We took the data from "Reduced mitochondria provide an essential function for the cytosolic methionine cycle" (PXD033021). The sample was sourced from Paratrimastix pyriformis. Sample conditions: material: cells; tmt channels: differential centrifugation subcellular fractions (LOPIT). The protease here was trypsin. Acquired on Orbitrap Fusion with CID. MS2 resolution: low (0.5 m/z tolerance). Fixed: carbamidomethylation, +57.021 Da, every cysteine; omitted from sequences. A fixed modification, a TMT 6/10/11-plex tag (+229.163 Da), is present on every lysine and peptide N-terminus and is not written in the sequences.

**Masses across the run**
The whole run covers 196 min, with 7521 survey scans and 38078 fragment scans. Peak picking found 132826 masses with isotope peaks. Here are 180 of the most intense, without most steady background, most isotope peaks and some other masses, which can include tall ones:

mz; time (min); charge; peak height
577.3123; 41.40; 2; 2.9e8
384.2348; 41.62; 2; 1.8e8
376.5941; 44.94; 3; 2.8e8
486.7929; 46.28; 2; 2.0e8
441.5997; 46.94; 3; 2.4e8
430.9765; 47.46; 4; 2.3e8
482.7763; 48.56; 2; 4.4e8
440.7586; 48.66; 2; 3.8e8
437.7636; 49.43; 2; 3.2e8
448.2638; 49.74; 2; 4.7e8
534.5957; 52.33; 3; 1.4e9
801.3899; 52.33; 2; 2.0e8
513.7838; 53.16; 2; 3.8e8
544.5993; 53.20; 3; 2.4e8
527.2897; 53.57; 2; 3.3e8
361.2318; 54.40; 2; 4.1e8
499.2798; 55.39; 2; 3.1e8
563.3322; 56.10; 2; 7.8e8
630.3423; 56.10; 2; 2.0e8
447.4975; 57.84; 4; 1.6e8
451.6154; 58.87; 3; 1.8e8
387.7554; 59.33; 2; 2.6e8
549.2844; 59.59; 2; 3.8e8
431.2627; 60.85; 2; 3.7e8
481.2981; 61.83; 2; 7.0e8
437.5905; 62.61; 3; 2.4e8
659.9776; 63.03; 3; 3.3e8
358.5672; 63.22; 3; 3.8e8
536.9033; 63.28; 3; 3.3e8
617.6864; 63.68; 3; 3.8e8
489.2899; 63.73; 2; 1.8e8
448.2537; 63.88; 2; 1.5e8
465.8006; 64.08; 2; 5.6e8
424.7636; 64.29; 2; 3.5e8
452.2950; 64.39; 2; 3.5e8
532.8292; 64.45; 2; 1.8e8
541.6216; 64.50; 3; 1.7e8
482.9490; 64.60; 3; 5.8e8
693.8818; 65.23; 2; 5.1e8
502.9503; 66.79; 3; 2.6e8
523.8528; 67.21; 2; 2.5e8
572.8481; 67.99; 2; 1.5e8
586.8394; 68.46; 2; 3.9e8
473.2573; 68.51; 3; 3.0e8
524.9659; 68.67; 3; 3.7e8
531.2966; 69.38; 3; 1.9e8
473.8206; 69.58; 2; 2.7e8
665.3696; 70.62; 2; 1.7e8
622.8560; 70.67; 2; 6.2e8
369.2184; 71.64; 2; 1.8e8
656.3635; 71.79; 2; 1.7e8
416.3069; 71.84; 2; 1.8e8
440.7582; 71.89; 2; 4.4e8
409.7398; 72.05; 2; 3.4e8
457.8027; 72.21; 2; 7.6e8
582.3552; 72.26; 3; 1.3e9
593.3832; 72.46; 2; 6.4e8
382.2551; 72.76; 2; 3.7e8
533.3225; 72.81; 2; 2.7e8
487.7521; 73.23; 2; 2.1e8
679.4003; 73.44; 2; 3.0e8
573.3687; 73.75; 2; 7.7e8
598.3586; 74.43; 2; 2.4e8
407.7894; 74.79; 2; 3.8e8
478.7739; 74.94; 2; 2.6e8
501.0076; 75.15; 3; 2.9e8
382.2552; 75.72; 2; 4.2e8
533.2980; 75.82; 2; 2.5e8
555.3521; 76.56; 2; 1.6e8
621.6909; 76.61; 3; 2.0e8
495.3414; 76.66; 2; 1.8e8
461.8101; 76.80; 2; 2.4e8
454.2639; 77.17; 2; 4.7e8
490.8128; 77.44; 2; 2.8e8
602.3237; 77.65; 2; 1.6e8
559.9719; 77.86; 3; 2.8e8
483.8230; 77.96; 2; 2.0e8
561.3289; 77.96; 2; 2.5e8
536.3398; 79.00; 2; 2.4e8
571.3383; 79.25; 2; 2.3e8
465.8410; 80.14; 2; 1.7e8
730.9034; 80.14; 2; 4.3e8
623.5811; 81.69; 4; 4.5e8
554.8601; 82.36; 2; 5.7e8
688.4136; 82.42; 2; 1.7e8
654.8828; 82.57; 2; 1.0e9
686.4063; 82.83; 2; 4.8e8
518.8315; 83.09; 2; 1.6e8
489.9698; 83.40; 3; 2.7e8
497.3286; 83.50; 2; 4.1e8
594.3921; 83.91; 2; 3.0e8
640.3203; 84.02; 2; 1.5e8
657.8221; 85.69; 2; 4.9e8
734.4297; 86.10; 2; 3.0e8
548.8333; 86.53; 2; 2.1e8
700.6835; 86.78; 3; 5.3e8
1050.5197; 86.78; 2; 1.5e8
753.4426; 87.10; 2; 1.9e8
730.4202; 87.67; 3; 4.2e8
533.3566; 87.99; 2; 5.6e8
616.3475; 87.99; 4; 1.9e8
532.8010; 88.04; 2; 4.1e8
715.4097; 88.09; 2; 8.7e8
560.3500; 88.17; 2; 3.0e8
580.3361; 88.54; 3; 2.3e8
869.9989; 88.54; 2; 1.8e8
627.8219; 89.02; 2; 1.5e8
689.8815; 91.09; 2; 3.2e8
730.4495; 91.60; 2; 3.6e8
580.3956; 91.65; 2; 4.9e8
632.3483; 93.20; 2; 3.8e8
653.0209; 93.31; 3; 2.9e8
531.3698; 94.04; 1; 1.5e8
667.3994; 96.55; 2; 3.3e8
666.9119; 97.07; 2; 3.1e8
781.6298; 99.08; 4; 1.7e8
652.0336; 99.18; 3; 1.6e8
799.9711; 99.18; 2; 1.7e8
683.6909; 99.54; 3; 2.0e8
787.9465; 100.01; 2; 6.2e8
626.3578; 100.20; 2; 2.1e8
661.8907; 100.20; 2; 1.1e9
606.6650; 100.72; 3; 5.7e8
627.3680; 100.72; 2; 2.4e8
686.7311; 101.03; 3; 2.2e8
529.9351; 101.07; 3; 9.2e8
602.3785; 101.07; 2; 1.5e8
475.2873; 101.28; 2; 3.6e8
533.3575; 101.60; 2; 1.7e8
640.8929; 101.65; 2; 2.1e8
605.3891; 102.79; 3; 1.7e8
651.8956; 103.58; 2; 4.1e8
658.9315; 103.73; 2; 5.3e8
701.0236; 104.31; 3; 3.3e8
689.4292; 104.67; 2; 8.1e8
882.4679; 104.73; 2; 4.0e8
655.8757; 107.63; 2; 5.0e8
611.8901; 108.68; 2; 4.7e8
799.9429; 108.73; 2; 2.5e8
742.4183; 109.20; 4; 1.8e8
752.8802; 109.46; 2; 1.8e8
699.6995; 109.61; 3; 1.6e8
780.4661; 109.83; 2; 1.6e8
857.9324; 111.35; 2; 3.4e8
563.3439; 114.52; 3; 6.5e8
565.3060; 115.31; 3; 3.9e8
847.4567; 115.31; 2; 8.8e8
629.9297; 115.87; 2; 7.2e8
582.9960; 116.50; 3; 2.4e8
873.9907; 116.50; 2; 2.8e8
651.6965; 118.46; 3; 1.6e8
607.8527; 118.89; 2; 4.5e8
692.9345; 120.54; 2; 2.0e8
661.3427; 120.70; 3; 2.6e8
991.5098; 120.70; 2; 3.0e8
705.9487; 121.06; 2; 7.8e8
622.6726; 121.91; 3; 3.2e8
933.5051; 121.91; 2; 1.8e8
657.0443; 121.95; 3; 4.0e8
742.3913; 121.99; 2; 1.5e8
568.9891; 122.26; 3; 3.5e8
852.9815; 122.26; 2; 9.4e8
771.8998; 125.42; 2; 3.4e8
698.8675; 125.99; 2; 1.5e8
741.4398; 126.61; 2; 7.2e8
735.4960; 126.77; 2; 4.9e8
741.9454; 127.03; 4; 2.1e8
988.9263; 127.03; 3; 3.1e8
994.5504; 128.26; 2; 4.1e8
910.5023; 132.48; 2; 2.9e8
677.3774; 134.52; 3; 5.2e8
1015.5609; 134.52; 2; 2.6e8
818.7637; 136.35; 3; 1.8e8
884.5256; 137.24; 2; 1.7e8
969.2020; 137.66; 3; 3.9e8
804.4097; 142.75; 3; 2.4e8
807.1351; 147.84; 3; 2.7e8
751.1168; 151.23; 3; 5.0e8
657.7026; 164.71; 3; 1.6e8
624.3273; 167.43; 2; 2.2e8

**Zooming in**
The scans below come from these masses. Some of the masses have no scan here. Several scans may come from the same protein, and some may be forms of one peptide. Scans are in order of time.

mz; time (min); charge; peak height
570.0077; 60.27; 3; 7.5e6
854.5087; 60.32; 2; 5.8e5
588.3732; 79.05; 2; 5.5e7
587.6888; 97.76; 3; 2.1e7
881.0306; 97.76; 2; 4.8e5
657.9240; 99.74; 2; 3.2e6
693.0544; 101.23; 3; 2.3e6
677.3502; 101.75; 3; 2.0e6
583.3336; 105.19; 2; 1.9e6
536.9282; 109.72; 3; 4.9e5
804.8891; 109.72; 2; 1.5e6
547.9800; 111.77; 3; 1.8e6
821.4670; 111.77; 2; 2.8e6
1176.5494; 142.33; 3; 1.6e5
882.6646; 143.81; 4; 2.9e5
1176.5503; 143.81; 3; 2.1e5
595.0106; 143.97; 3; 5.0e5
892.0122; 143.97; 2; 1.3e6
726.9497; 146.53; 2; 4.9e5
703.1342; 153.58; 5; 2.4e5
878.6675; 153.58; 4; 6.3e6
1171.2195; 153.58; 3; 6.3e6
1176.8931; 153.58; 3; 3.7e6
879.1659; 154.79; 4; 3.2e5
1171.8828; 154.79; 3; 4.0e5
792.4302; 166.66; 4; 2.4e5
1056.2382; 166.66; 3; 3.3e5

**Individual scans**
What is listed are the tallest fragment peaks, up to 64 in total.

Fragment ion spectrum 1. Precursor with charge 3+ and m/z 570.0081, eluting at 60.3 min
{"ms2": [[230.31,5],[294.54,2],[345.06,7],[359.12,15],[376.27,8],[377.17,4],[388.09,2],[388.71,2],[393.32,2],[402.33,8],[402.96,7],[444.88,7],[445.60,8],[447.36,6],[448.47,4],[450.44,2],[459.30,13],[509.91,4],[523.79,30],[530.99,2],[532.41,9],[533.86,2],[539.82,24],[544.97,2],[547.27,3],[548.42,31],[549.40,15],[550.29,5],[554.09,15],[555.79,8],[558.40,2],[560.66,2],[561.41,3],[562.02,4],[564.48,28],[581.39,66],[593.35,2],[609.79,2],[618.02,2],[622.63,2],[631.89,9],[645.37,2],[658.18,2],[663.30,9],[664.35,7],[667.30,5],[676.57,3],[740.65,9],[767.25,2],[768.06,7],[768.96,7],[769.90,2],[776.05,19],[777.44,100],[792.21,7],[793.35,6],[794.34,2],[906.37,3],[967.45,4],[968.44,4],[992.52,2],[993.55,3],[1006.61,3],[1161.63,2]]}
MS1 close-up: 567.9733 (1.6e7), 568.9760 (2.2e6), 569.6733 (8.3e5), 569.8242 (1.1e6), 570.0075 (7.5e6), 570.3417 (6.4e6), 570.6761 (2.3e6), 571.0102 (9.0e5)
Best hit: KESIEDTAK
Confidence: near certain
Alternatives: none in contention
From: ornithine carbamoyltransferase (PAPYR_1385, A0ABQ8UXT3)
Identified fragments:
- 376.27: y1
- 447.36: y2
- 548.42: y3
- 663.30: y4
- 792.21: y5
- 992.52: y7
- 561.41: y8++
- 402.33: b3++
- 459.30: b4++
- 523.79: b5++
- 359.12: y1-NH3 or b2++

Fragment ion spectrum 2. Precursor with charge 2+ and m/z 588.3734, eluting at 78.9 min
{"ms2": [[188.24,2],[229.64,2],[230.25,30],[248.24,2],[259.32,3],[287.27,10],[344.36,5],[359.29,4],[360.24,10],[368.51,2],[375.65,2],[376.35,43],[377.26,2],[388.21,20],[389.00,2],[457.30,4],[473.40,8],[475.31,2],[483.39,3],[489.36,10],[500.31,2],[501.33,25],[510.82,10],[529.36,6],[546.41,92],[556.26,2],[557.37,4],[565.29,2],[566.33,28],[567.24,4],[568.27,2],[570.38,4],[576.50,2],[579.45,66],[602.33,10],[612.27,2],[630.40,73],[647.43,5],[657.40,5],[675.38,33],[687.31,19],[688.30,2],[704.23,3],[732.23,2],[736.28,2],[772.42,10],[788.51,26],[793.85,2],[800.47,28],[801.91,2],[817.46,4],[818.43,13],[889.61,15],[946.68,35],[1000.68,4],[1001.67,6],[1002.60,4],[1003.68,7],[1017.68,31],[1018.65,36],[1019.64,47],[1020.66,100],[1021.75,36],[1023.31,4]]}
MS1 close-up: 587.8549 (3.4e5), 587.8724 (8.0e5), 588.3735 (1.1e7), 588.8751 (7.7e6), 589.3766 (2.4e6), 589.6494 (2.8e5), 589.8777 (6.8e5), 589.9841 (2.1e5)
Best hit: GTLEGLK
Confidence: near certain
Alternatives: none in contention
From: ornithine carbamoyltransferase (PAPYR_1385, A0ABQ8UXT3)
Identified fragments:
- 376.35: y1
- 489.36: y2
- 546.41: y3
- 675.38: y4
- 788.51: y5
- 889.61: y6
- 287.27: b1
- 388.21: b2
- 501.33: b3
- 630.40: b4
- 687.31: b5
- 800.47: b6
- 359.29: y1-NH3
- 529.36: y3-NH3
- 657.40: y4-H2O
- 483.39: b3-H2O
- 259.32: a1
- 360.24: a2
- 473.40: a3
- 602.33: a4
- 579.45: p-H2O++
- 377.26: y1 isotope
- 688.30: b5 isotope

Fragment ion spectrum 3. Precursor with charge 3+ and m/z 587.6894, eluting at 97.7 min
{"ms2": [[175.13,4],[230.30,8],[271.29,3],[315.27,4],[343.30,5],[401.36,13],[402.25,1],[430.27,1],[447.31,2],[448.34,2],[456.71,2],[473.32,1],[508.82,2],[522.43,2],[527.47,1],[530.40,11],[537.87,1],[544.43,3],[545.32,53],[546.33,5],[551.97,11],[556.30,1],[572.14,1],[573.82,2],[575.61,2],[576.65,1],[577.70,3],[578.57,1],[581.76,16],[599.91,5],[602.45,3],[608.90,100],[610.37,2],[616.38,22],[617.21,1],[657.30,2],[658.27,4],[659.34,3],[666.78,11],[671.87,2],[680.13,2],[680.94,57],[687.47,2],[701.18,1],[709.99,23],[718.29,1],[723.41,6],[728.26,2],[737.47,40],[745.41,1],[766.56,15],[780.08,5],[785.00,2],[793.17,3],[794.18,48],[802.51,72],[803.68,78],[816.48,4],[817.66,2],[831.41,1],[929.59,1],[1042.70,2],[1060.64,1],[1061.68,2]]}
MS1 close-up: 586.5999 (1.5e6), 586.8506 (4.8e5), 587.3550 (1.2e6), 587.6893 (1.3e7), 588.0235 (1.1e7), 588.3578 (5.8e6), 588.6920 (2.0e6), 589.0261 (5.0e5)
Best hit: ISDLSKEEILR
Confidence: near certain
Alternatives: none in contention
From: ornithine carbamoyltransferase (PAPYR_1385, A0ABQ8UXT3)
Identified fragments:
- 175.13: y1
- 401.36: y3
- 530.40: y4
- 508.82: y6++
- 608.90: y8++
- 666.78: y9++
- 709.99: y10++
- 343.30: b1
- 545.32: b3
- 745.41: b5
- 551.97: b6++
- 616.38: b7++
- 680.94: b8++
- 737.47: b9++
- 794.18: b10++
- 271.29: y2-NH3
- 599.91: y8-H2O++
- 315.27: a1
- 581.76: p-H2O+++
- 402.25: y3 isotope
- 546.33: b3 isotope

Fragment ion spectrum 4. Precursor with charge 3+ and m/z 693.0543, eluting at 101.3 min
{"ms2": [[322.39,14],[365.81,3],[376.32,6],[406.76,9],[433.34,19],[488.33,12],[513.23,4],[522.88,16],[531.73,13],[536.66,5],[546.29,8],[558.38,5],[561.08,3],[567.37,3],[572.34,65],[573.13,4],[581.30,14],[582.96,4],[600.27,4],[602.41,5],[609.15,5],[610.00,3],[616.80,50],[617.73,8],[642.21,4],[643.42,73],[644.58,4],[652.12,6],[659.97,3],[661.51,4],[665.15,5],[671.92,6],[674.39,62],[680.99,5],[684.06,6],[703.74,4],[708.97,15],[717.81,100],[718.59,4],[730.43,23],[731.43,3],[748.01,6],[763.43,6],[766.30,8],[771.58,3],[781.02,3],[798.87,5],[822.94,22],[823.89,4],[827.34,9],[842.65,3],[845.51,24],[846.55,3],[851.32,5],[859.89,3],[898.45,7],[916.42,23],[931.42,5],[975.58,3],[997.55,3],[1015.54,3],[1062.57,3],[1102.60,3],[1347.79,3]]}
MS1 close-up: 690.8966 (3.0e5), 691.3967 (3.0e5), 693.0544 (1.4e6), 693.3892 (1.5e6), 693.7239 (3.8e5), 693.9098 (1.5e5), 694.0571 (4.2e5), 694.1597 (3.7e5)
Best hit: GGHAIFYSVADSPLGK
Confidence: near certain
Alternatives: none in contention
From: ornithine carbamoyltransferase (PAPYR_1385, A0ABQ8UXT3)
Identified fragments:
- 376.32: y1
- 433.34: y2
- 546.29: y3
- 643.42: y4
- 322.39: y4++
- 730.43: y5
- 845.51: y6
- 916.42: y7
- 1015.54: y8
- 1102.60: y9
- 763.43: y12++
- 798.87: y13++
- 406.76: b6++
- 975.58: b7
- 488.33: b7++
- 1062.57: b8
- 531.73: b8++
- 581.30: b9++
- 616.80: b10++
- 1347.79: b11
- 674.39: b11++
- 717.81: b12++
- 822.94: b14++
- 827.34: y6-H2O
- 898.45: y7-H2O
- 522.88: b8-H2O++
- 572.34: b9-H2O++
- 708.97: b12-H2O++
- 644.58: y4 isotope
- 731.43: y5 isotope
- 846.55: y6 isotope

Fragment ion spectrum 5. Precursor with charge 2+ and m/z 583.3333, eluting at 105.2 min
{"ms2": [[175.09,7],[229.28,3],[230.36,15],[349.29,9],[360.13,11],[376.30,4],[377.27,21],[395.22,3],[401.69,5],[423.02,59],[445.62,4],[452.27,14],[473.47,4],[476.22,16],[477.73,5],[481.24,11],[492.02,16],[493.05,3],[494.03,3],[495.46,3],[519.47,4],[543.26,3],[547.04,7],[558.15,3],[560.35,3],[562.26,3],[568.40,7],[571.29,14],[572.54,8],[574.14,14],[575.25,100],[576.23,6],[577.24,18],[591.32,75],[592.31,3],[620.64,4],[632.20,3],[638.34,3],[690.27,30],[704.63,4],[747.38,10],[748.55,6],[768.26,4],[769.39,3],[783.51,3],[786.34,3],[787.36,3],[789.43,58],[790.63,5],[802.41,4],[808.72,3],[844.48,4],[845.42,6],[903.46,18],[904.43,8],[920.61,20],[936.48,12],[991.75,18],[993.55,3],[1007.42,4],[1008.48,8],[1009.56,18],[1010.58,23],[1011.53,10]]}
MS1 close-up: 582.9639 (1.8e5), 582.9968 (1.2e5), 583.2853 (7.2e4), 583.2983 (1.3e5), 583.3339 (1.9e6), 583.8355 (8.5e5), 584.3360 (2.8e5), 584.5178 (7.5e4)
Best hit: FVDVVMAR
Confidence: near certain
Alternatives: none in contention
From: ornithine carbamoyltransferase (PAPYR_1385, A0ABQ8UXT3)
Identified fragments:
- 175.09: y1
- 575.25: y5
- 789.43: y7
- 591.32: b3
- 920.61: b6
- 991.75: b7
- 360.13: y3-NH3
- 349.29: a1
- 377.27: y3 or b1
- 476.22: y4 or b2
- 690.27: y6 or b4
- 576.23: y5 isotope
- 592.31: b3 isotope

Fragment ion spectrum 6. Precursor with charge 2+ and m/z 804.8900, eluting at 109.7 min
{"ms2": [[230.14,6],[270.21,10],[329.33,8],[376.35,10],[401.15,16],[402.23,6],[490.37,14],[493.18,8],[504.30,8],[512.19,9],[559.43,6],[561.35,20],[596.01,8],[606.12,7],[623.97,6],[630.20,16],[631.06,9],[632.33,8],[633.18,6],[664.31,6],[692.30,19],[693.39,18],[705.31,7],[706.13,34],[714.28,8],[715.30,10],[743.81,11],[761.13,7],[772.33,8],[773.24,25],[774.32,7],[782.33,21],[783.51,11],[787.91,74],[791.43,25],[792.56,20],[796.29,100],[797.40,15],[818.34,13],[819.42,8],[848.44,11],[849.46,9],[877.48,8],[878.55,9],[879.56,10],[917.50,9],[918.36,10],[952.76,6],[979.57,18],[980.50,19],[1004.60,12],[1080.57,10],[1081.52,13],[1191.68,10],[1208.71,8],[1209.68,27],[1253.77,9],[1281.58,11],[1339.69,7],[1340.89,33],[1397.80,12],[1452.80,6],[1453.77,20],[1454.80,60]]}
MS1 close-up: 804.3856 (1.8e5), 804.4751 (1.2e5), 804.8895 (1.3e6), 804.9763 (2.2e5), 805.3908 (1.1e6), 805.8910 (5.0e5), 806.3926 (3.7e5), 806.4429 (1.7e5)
Best hit: VSFEVGMTQMGGH
Confidence: near certain
Alternatives: none in contention
From: ornithine carbamoyltransferase (PAPYR_1385, A0ABQ8UXT3)
Identified fragments:
- 270.21: y3
- 401.15: y4
- 630.20: y6
- 761.13: y7
- 818.34: y8
- 917.50: y9
- 329.33: b1
- 692.30: b4
- 791.43: b5
- 848.44: b6
- 979.57: b7
- 1080.57: b8
- 1208.71: b9
- 1339.69: b10
- 1453.77: b12
- 512.19: y5-NH3
- 773.24: b5-H2O
- 1191.68: b9-NH3
- 664.31: a4
- 796.29: p-H2O++
- 631.06: y6 isotope
- 774.32: b5-H2O isotope
- 819.42: y8 isotope

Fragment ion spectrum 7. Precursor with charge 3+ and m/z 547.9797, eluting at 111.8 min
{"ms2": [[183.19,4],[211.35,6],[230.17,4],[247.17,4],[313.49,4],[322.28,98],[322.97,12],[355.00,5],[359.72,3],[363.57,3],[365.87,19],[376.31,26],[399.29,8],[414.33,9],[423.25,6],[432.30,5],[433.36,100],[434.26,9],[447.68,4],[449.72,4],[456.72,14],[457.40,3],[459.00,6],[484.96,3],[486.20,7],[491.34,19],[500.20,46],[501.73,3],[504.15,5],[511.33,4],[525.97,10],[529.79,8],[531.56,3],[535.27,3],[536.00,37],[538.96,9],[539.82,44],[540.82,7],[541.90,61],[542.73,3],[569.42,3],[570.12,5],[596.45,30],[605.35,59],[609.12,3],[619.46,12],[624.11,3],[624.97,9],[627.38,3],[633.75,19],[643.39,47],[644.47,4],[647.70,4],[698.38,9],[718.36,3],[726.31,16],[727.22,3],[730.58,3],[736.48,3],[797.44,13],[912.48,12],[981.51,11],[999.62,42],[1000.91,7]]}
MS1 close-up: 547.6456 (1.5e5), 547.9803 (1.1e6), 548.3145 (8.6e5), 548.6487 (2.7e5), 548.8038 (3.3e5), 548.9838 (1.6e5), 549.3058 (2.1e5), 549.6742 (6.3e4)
Compared with scan 4, this peptide measures about 435.22 Da lighter. Recurring here: that scan's y1, y2, y4, y4++ and y5. Shifted by that mass, divided by the ion's charge: that scan's b8 to 627.38 (b3 here), b10++ to 399.29 (b5++ here), b11 to 912.48 (b6 here), b11++ to 456.72 (b6++ here), b12++ to 500.20 (b7++ here).
Best hit: FYSVADSPLGK
Confidence: near certain
Alternatives: none in contention
From: ornithine carbamoyltransferase (PAPYR_1385, A0ABQ8UXT3)
Identified fragments:
- 376.31: y1
- 433.36: y2
- 643.39: y4
- 322.28: y4++
- 730.58: y5
- 365.87: y5++
- 423.25: y6++
- 459.00: y7++
- 627.38: b3
- 726.31: b4
- 797.44: b5
- 399.29: b5++
- 912.48: b6
- 456.72: b6++
- 999.62: b7
- 500.20: b7++
- 605.35: b9++
- 414.33: y6-H2O++
- 981.51: b7-H2O
- 491.34: b7-H2O++
- 539.82: b8-H2O++
- 596.45: b9-H2O++
- 698.38: a4
- 633.75: b10++ or y10++
- 541.90: p-H2O+++
- 434.26: y2 isotope
- 644.47: y4 isotope
- 727.22: b4 isotope

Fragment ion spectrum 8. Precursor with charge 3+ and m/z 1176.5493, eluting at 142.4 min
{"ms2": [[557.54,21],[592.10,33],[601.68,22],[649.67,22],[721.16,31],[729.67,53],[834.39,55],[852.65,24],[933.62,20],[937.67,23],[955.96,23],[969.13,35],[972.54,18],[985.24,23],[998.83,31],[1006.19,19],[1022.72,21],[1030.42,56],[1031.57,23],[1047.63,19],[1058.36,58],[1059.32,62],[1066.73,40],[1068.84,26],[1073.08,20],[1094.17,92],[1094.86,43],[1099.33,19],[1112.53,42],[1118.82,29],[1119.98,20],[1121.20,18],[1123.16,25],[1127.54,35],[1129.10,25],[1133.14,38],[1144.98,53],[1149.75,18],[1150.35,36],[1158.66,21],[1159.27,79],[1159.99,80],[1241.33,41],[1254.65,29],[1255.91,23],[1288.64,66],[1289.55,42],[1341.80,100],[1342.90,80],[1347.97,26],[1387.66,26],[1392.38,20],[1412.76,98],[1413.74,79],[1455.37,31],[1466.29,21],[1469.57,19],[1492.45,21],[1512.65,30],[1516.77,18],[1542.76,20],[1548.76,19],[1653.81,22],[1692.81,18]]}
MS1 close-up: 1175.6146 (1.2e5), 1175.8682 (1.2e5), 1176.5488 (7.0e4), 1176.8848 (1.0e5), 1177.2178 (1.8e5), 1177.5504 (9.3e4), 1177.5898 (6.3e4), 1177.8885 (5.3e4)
Best hit: SAAVM(ox)GFDMSVAGPSGPGFEVEPEVLEECQR
Confidence: toss-up
Alternatives: SAAVMGFDM(ox)SVAGPSGPGFEVEPEVLEECQR, toss-up
From: ornithine carbamoyltransferase (PAPYR_1385, A0ABQ8UXT3)
Identified fragments, assuming the first:
- 592.10: y4
- 721.16: y5
- 834.39: y6
- 933.62: y7
- 1288.64: y10
- 1387.66: y11
- 1516.77: y12
- 1030.42: y18++
- 1058.36: y19++
- 1094.17: y20++
- 1341.80: b11
- 1412.76: b12
- 1469.57: b13
- 1653.81: b15
- 1347.97: b25++
- 972.54: y17-H2O++
- 1548.76: b14-H2O
- 1692.81: b16-H2O
- 1289.55: y10 isotope
- 1342.90: b11 isotope
- 1413.74: b12 isotope

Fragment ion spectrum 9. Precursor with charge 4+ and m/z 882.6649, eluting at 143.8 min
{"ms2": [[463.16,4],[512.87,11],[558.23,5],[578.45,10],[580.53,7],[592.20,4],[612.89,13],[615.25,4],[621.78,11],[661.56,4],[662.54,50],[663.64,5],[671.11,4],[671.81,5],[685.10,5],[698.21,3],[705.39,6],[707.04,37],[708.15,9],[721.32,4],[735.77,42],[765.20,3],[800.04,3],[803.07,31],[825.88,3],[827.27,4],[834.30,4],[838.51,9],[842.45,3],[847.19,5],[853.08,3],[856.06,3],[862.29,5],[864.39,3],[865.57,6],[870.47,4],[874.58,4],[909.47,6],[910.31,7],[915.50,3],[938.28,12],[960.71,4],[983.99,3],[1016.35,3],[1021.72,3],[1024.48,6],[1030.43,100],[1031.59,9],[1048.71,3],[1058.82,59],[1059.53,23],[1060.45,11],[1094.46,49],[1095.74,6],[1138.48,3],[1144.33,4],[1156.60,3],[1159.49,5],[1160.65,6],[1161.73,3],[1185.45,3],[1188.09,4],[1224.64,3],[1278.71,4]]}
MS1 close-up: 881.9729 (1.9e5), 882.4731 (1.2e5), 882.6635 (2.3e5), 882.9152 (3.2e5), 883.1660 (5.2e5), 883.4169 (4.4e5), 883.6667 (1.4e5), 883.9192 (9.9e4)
Best hit: SAAVM(ox)GFDMSVAGPSGPGFEVEPEVLEECQR
Confidence: very likely
Alternatives: none in contention
From: ornithine carbamoyltransferase (PAPYR_1385, A0ABQ8UXT3)
Identified fragments:
- 463.16: y3
- 592.20: y4
- 721.32: y5
- 834.30: y6
- 1159.49: y9
- 938.28: y16++
- 1030.43: y18++
- 1058.82: y19++
- 1094.46: y20++
- 558.23: b4
- 705.39: b5
- 1024.48: b8
- 512.87: b8++
- 578.45: b9++
- 621.78: b10++
- 707.04: b12++
- 915.50: y7-H2O

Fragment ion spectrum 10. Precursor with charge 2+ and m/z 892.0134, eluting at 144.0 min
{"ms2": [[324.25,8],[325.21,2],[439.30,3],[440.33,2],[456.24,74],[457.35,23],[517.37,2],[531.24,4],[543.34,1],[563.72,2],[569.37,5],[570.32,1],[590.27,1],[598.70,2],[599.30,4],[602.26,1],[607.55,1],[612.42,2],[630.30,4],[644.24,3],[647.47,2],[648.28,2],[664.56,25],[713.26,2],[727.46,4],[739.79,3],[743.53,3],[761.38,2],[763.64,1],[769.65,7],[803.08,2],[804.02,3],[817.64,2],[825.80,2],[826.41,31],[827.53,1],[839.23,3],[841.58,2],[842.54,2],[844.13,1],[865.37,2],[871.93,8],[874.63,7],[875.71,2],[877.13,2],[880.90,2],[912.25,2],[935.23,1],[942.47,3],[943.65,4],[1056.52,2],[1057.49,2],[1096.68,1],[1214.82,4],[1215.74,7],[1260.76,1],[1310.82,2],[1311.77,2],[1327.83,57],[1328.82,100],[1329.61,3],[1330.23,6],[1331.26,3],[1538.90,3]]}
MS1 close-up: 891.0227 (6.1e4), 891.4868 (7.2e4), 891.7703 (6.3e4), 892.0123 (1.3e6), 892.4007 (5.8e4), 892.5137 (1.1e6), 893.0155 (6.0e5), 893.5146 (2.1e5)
Best hit: TVQELAANSAIPIIN
Confidence: very likely
Alternatives: none in contention
From: ornithine carbamoyltransferase (PAPYR_1385, A0ABQ8UXT3)
Identified fragments:
- 456.24: y4
- 569.37: y5
- 727.46: y7
- 871.93: b6
- 942.47: b7
- 1056.52: b8
- 1214.82: b10
- 1327.83: b11
- 664.56: b11++
- 439.30: y4-NH3
- 457.35: y4 isotope
- 570.32: y5 isotope

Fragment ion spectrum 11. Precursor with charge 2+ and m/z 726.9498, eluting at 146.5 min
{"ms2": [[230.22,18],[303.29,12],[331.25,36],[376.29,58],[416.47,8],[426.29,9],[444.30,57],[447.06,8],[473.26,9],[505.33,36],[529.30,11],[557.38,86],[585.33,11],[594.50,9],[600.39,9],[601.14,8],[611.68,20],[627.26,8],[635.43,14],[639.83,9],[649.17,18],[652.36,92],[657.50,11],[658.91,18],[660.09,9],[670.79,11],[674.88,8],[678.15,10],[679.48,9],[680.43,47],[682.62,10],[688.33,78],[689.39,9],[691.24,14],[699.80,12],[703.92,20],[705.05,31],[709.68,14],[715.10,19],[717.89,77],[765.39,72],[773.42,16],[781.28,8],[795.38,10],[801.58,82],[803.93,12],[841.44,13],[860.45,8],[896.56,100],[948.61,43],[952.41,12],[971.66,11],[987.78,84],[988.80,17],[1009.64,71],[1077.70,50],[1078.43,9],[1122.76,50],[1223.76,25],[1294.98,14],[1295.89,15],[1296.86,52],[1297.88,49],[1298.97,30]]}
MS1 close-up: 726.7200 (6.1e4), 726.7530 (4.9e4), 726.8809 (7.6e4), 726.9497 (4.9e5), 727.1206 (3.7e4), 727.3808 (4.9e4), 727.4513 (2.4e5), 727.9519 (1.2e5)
Best hit: TLLMLFEK
Confidence: near certain
Alternatives: none in contention
From: ornithine carbamoyltransferase (PAPYR_1385, A0ABQ8UXT3)
Identified fragments:
- 376.29: y1
- 505.33: y2
- 652.36: y3
- 765.39: y4
- 896.56: y5
- 1009.64: y6
- 1122.76: y7
- 331.25: b1
- 444.30: b2
- 557.38: b3
- 688.33: b4
- 801.58: b5
- 948.61: b6
- 1077.70: b7
- 635.43: y3-NH3
- 426.29: b2-H2O
- 303.29: a1
- 416.47: a2
- 529.30: a3
- 717.89: p-H2O++
- 689.39: b4 isotope

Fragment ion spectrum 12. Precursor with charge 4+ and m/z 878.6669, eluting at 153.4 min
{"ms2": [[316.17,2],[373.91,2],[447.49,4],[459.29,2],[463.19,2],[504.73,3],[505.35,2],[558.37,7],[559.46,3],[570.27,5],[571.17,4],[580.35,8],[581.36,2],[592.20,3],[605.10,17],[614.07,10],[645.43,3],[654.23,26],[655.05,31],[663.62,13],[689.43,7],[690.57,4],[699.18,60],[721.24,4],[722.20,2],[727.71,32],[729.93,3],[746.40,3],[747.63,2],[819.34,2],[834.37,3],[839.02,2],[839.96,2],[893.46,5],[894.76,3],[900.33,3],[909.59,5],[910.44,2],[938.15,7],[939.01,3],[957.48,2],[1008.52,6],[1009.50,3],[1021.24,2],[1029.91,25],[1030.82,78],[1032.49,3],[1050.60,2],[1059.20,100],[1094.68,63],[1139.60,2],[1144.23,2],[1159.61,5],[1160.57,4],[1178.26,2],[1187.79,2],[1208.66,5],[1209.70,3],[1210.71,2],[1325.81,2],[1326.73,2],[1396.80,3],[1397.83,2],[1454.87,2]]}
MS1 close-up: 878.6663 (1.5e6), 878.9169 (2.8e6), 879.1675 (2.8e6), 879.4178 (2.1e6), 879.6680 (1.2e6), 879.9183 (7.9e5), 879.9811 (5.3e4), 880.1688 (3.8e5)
Against scan 9, this peptide measures about 15.99 Da lighter. Shared peaks include scan 9's b4, y3, y4, y5, y6, y9 and y16++. Moved by the same mass, divided by the ion's charge: scan 9's b5 to 689.43, b8 to 1008.52, b10++ to 614.07, b12++ to 699.18.
Best hit: SAAVMGFDMSVAGPSGPGFEVEPEVLEECQR
Confidence: very likely
Alternatives: none in contention
From: ornithine carbamoyltransferase (PAPYR_1385, A0ABQ8UXT3)
Identified fragments:
- 463.19: y3
- 592.20: y4
- 721.24: y5
- 834.37: y6
- 1159.61: y9
- 580.35: y9++
- 909.59: y15++
- 938.15: y16++
- 1029.91: y18++
- 459.29: b3
- 558.37: b4
- 689.43: b5
- 746.40: b6
- 893.46: b7
- 1008.52: b8
- 1139.60: b9
- 614.07: b10++
- 1325.81: b11
- 663.62: b11++
- 699.18: b12++
- 727.71: b13++
- 819.34: b15++
- 1208.66: b10-H2O
- 839.02: b16-H2O++
- 559.46: b4 isotope
- 722.20: y5 isotope
- 1009.50: b8 isotope
- 1160.57: y9 isotope
- 1209.70: b10-H2O isotope
- 1326.73: b11 isotope

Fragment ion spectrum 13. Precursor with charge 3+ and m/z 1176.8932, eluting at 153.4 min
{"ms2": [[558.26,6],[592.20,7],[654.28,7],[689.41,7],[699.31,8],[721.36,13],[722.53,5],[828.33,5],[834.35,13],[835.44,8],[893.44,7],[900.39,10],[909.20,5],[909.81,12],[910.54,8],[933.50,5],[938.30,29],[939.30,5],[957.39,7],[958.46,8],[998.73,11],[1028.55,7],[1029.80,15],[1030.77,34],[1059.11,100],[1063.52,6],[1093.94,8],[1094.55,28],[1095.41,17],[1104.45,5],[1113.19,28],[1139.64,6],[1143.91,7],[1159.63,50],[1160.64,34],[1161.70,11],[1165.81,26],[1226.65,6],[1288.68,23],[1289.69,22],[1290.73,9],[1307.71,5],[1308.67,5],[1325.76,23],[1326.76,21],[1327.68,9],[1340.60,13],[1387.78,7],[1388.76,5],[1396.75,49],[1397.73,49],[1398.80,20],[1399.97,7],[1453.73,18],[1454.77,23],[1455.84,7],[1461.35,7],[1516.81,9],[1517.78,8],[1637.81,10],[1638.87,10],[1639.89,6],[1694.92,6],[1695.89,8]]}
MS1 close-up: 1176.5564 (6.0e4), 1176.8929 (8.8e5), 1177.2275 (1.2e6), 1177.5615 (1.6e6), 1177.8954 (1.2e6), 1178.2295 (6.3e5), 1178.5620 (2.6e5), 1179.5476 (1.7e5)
Best hit: SAAVMGFDMSVAGPSGP(ox)GFEVEPEVLEECQR picked at isotope +1
Confidence: toss-up
Alternatives: SAAVMGFDM(ox)SVAGPSGPGFEVEPEVLEECQR picked at isotope +1, toss-up
From: ornithine carbamoyltransferase (PAPYR_1385, A0ABQ8UXT3)
Identified fragments, assuming the first:
- 592.20: y4
- 721.36: y5
- 834.35: y6
- 933.50: y7
- 1159.63: y9
- 1288.68: y10
- 1387.78: y11
- 1516.81: y12
- 558.26: b4
- 689.41: b5
- 893.44: b7
- 1139.64: b9
- 1226.65: b10
- 1325.76: b11
- 1396.75: b12
- 1453.73: b13
- 1637.81: b15
- 1694.92: b16
- 1307.71: b11-H2O
- 722.53: y5 isotope
- 835.44: y6 isotope
- 1160.64: y9 isotope
- 1289.69: y10 isotope
- 1326.76: b11 isotope
- 1388.76: y11 isotope
- 1397.73: b12 isotope
- 1517.78: y12 isotope
- 1638.87: b15 isotope

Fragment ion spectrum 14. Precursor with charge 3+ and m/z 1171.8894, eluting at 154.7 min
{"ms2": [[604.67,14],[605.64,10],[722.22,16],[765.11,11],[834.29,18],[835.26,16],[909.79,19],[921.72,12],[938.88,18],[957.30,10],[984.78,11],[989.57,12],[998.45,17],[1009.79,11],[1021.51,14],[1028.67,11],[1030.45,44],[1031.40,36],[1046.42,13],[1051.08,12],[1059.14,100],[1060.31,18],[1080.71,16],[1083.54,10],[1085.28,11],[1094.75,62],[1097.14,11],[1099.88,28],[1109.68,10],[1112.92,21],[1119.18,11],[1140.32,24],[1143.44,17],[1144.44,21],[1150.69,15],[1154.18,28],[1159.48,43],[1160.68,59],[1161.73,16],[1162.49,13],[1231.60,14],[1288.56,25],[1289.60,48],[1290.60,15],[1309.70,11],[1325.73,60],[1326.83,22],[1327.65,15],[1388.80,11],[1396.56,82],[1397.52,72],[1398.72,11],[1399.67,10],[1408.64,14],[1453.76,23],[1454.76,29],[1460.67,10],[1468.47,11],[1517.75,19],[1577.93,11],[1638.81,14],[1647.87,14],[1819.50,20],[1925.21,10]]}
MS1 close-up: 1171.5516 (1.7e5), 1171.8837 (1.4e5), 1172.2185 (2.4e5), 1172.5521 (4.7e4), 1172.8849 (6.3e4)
Best hit: SAAVMGFDMSVAGPSGPGFEVEPEVLEECQ(deam)R picked at isotope +1
Confidence: very likely
Alternatives: none in contention
From: ornithine carbamoyltransferase (PAPYR_1385, A0ABQ8UXT3)
Identified fragments:
- 722.22: y5
- 1160.68: y9
- 1289.60: y10
- 1388.80: y11
- 1517.75: y12
- 938.88: y16++
- 1030.45: y18++
- 1059.14: y19++
- 1094.75: y20++
- 1144.44: y21++
- 1325.73: b11
- 1453.76: b13
- 998.45: b19++
- 1112.92: b21++
- 1396.56: b26++
- 1460.67: b27++
- 1021.51: y18-H2O++
- 989.57: b19-H2O++
- 1161.73: y9 isotope
- 1290.60: y10 isotope
- 1326.83: b11 isotope

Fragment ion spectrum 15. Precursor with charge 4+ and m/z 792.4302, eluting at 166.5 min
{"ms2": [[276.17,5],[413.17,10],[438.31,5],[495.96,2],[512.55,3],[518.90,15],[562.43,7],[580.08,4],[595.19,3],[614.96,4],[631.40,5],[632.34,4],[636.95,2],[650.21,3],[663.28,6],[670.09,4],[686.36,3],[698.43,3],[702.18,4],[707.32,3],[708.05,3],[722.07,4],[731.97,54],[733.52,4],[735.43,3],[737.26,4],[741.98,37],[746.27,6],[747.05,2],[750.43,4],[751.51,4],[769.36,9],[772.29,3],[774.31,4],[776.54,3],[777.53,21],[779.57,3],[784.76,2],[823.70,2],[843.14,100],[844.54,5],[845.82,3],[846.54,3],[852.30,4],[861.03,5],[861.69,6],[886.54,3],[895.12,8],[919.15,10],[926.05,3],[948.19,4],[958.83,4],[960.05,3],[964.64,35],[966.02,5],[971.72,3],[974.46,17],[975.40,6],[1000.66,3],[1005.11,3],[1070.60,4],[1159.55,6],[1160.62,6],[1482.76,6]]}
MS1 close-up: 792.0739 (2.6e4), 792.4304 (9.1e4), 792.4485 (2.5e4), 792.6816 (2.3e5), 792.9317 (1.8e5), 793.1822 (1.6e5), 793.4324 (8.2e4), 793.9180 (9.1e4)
Best hit: KTVQELAANSAIPIINALDDFAHPC
Confidence: near certain
Alternatives: none in contention
From: ornithine carbamoyltransferase (PAPYR_1385, A0ABQ8UXT3)
Identified fragments:
- 276.17: y2
- 413.17: y3
- 631.40: y5
- 746.27: y6
- 974.46: y8
- 1159.55: y10
- 636.95: y11++
- 1482.76: y13
- 741.98: y13++
- 614.96: b7++
- 843.14: b12++
- 948.19: b14++
- 964.64: b23+++
- 777.53: b11-H2O++
- 975.40: y8 isotope
- 1160.62: y10 isotope

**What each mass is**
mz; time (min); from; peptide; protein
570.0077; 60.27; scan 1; KESIEDTAK; ornithine carbamoyltransferase (A0ABQ8UXT3)
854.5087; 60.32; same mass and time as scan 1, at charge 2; KESIEDTAK; ornithine carbamoyltransferase (A0ABQ8UXT3)
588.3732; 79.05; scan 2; GTLEGLK; ornithine carbamoyltransferase (A0ABQ8UXT3)
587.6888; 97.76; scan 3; ISDLSKEEILR; ornithine carbamoyltransferase (A0ABQ8UXT3)
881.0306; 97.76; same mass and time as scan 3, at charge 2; ISDLSKEEILR; ornithine carbamoyltransferase (A0ABQ8UXT3)
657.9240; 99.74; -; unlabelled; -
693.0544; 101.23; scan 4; GGHAIFYSVADSPLGK; ornithine carbamoyltransferase (A0ABQ8UXT3)
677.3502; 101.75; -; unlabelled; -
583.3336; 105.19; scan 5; FVDVVMAR; ornithine carbamoyltransferase (A0ABQ8UXT3)
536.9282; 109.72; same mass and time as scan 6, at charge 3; VSFEVGMTQMGGH; ornithine carbamoyltransferase (A0ABQ8UXT3)
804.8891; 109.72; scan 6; VSFEVGMTQMGGH; ornithine carbamoyltransferase (A0ABQ8UXT3)
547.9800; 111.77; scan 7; FYSVADSPLGK; ornithine carbamoyltransferase (A0ABQ8UXT3)
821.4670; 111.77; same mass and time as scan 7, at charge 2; FYSVADSPLGK; ornithine carbamoyltransferase (A0ABQ8UXT3)
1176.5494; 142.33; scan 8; SAAVM(ox)GFDMSVAGPSGPGFEVEPEVLEECQR (site uncertain); ornithine carbamoyltransferase (A0ABQ8UXT3)
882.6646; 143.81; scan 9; SAAVM(ox)GFDMSVAGPSGPGFEVEPEVLEECQR; ornithine carbamoyltransferase (A0ABQ8UXT3)
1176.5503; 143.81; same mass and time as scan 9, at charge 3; SAAVM(ox)GFDMSVAGPSGPGFEVEPEVLEECQR; ornithine carbamoyltransferase (A0ABQ8UXT3)
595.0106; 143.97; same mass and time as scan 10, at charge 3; TVQELAANSAIPIIN; ornithine carbamoyltransferase (A0ABQ8UXT3)
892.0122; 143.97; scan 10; TVQELAANSAIPIIN; ornithine carbamoyltransferase (A0ABQ8UXT3)
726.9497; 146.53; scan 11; TLLMLFEK; ornithine carbamoyltransferase (A0ABQ8UXT3)
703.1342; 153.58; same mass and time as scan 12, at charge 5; SAAVMGFDMSVAGPSGPGFEVEPEVLEECQR; ornithine carbamoyltransferase (A0ABQ8UXT3)
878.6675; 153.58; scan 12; SAAVMGFDMSVAGPSGPGFEVEPEVLEECQR; ornithine carbamoyltransferase (A0ABQ8UXT3)
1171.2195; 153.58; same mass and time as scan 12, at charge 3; SAAVMGFDMSVAGPSGPGFEVEPEVLEECQR; ornithine carbamoyltransferase (A0ABQ8UXT3)
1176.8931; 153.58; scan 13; SAAVMGFDMSVAGPSGP(ox)GFEVEPEVLEECQR picked at isotope +1 (site uncertain); ornithine carbamoyltransferase (A0ABQ8UXT3)
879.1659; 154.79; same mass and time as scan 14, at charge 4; SAAVMGFDMSVAGPSGPGFEVEPEVLEECQ(deam)R picked at isotope +1; ornithine carbamoyltransferase (A0ABQ8UXT3)
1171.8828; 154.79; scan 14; SAAVMGFDMSVAGPSGPGFEVEPEVLEECQ(deam)R picked at isotope +1; ornithine carbamoyltransferase (A0ABQ8UXT3)
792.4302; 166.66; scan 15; KTVQELAANSAIPIINALDDFAHPC; ornithine carbamoyltransferase (A0ABQ8UXT3)
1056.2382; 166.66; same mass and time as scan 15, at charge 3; KTVQELAANSAIPIINALDDFAHPC; ornithine carbamoyltransferase (A0ABQ8UXT3)

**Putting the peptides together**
- Scans 1, 2, 3, 4, 5, 6, 7, 8, 9, 10, 11, 12, 13, 14 and 15: 11 peptides of ornithine carbamoyltransferase (PAPYR_1385, A0ABQ8UXT3). These scans cover residues 8-18, 41-48, 55-89, 94-101, 106-130, 144-150 and 168-198 of its 313 residues.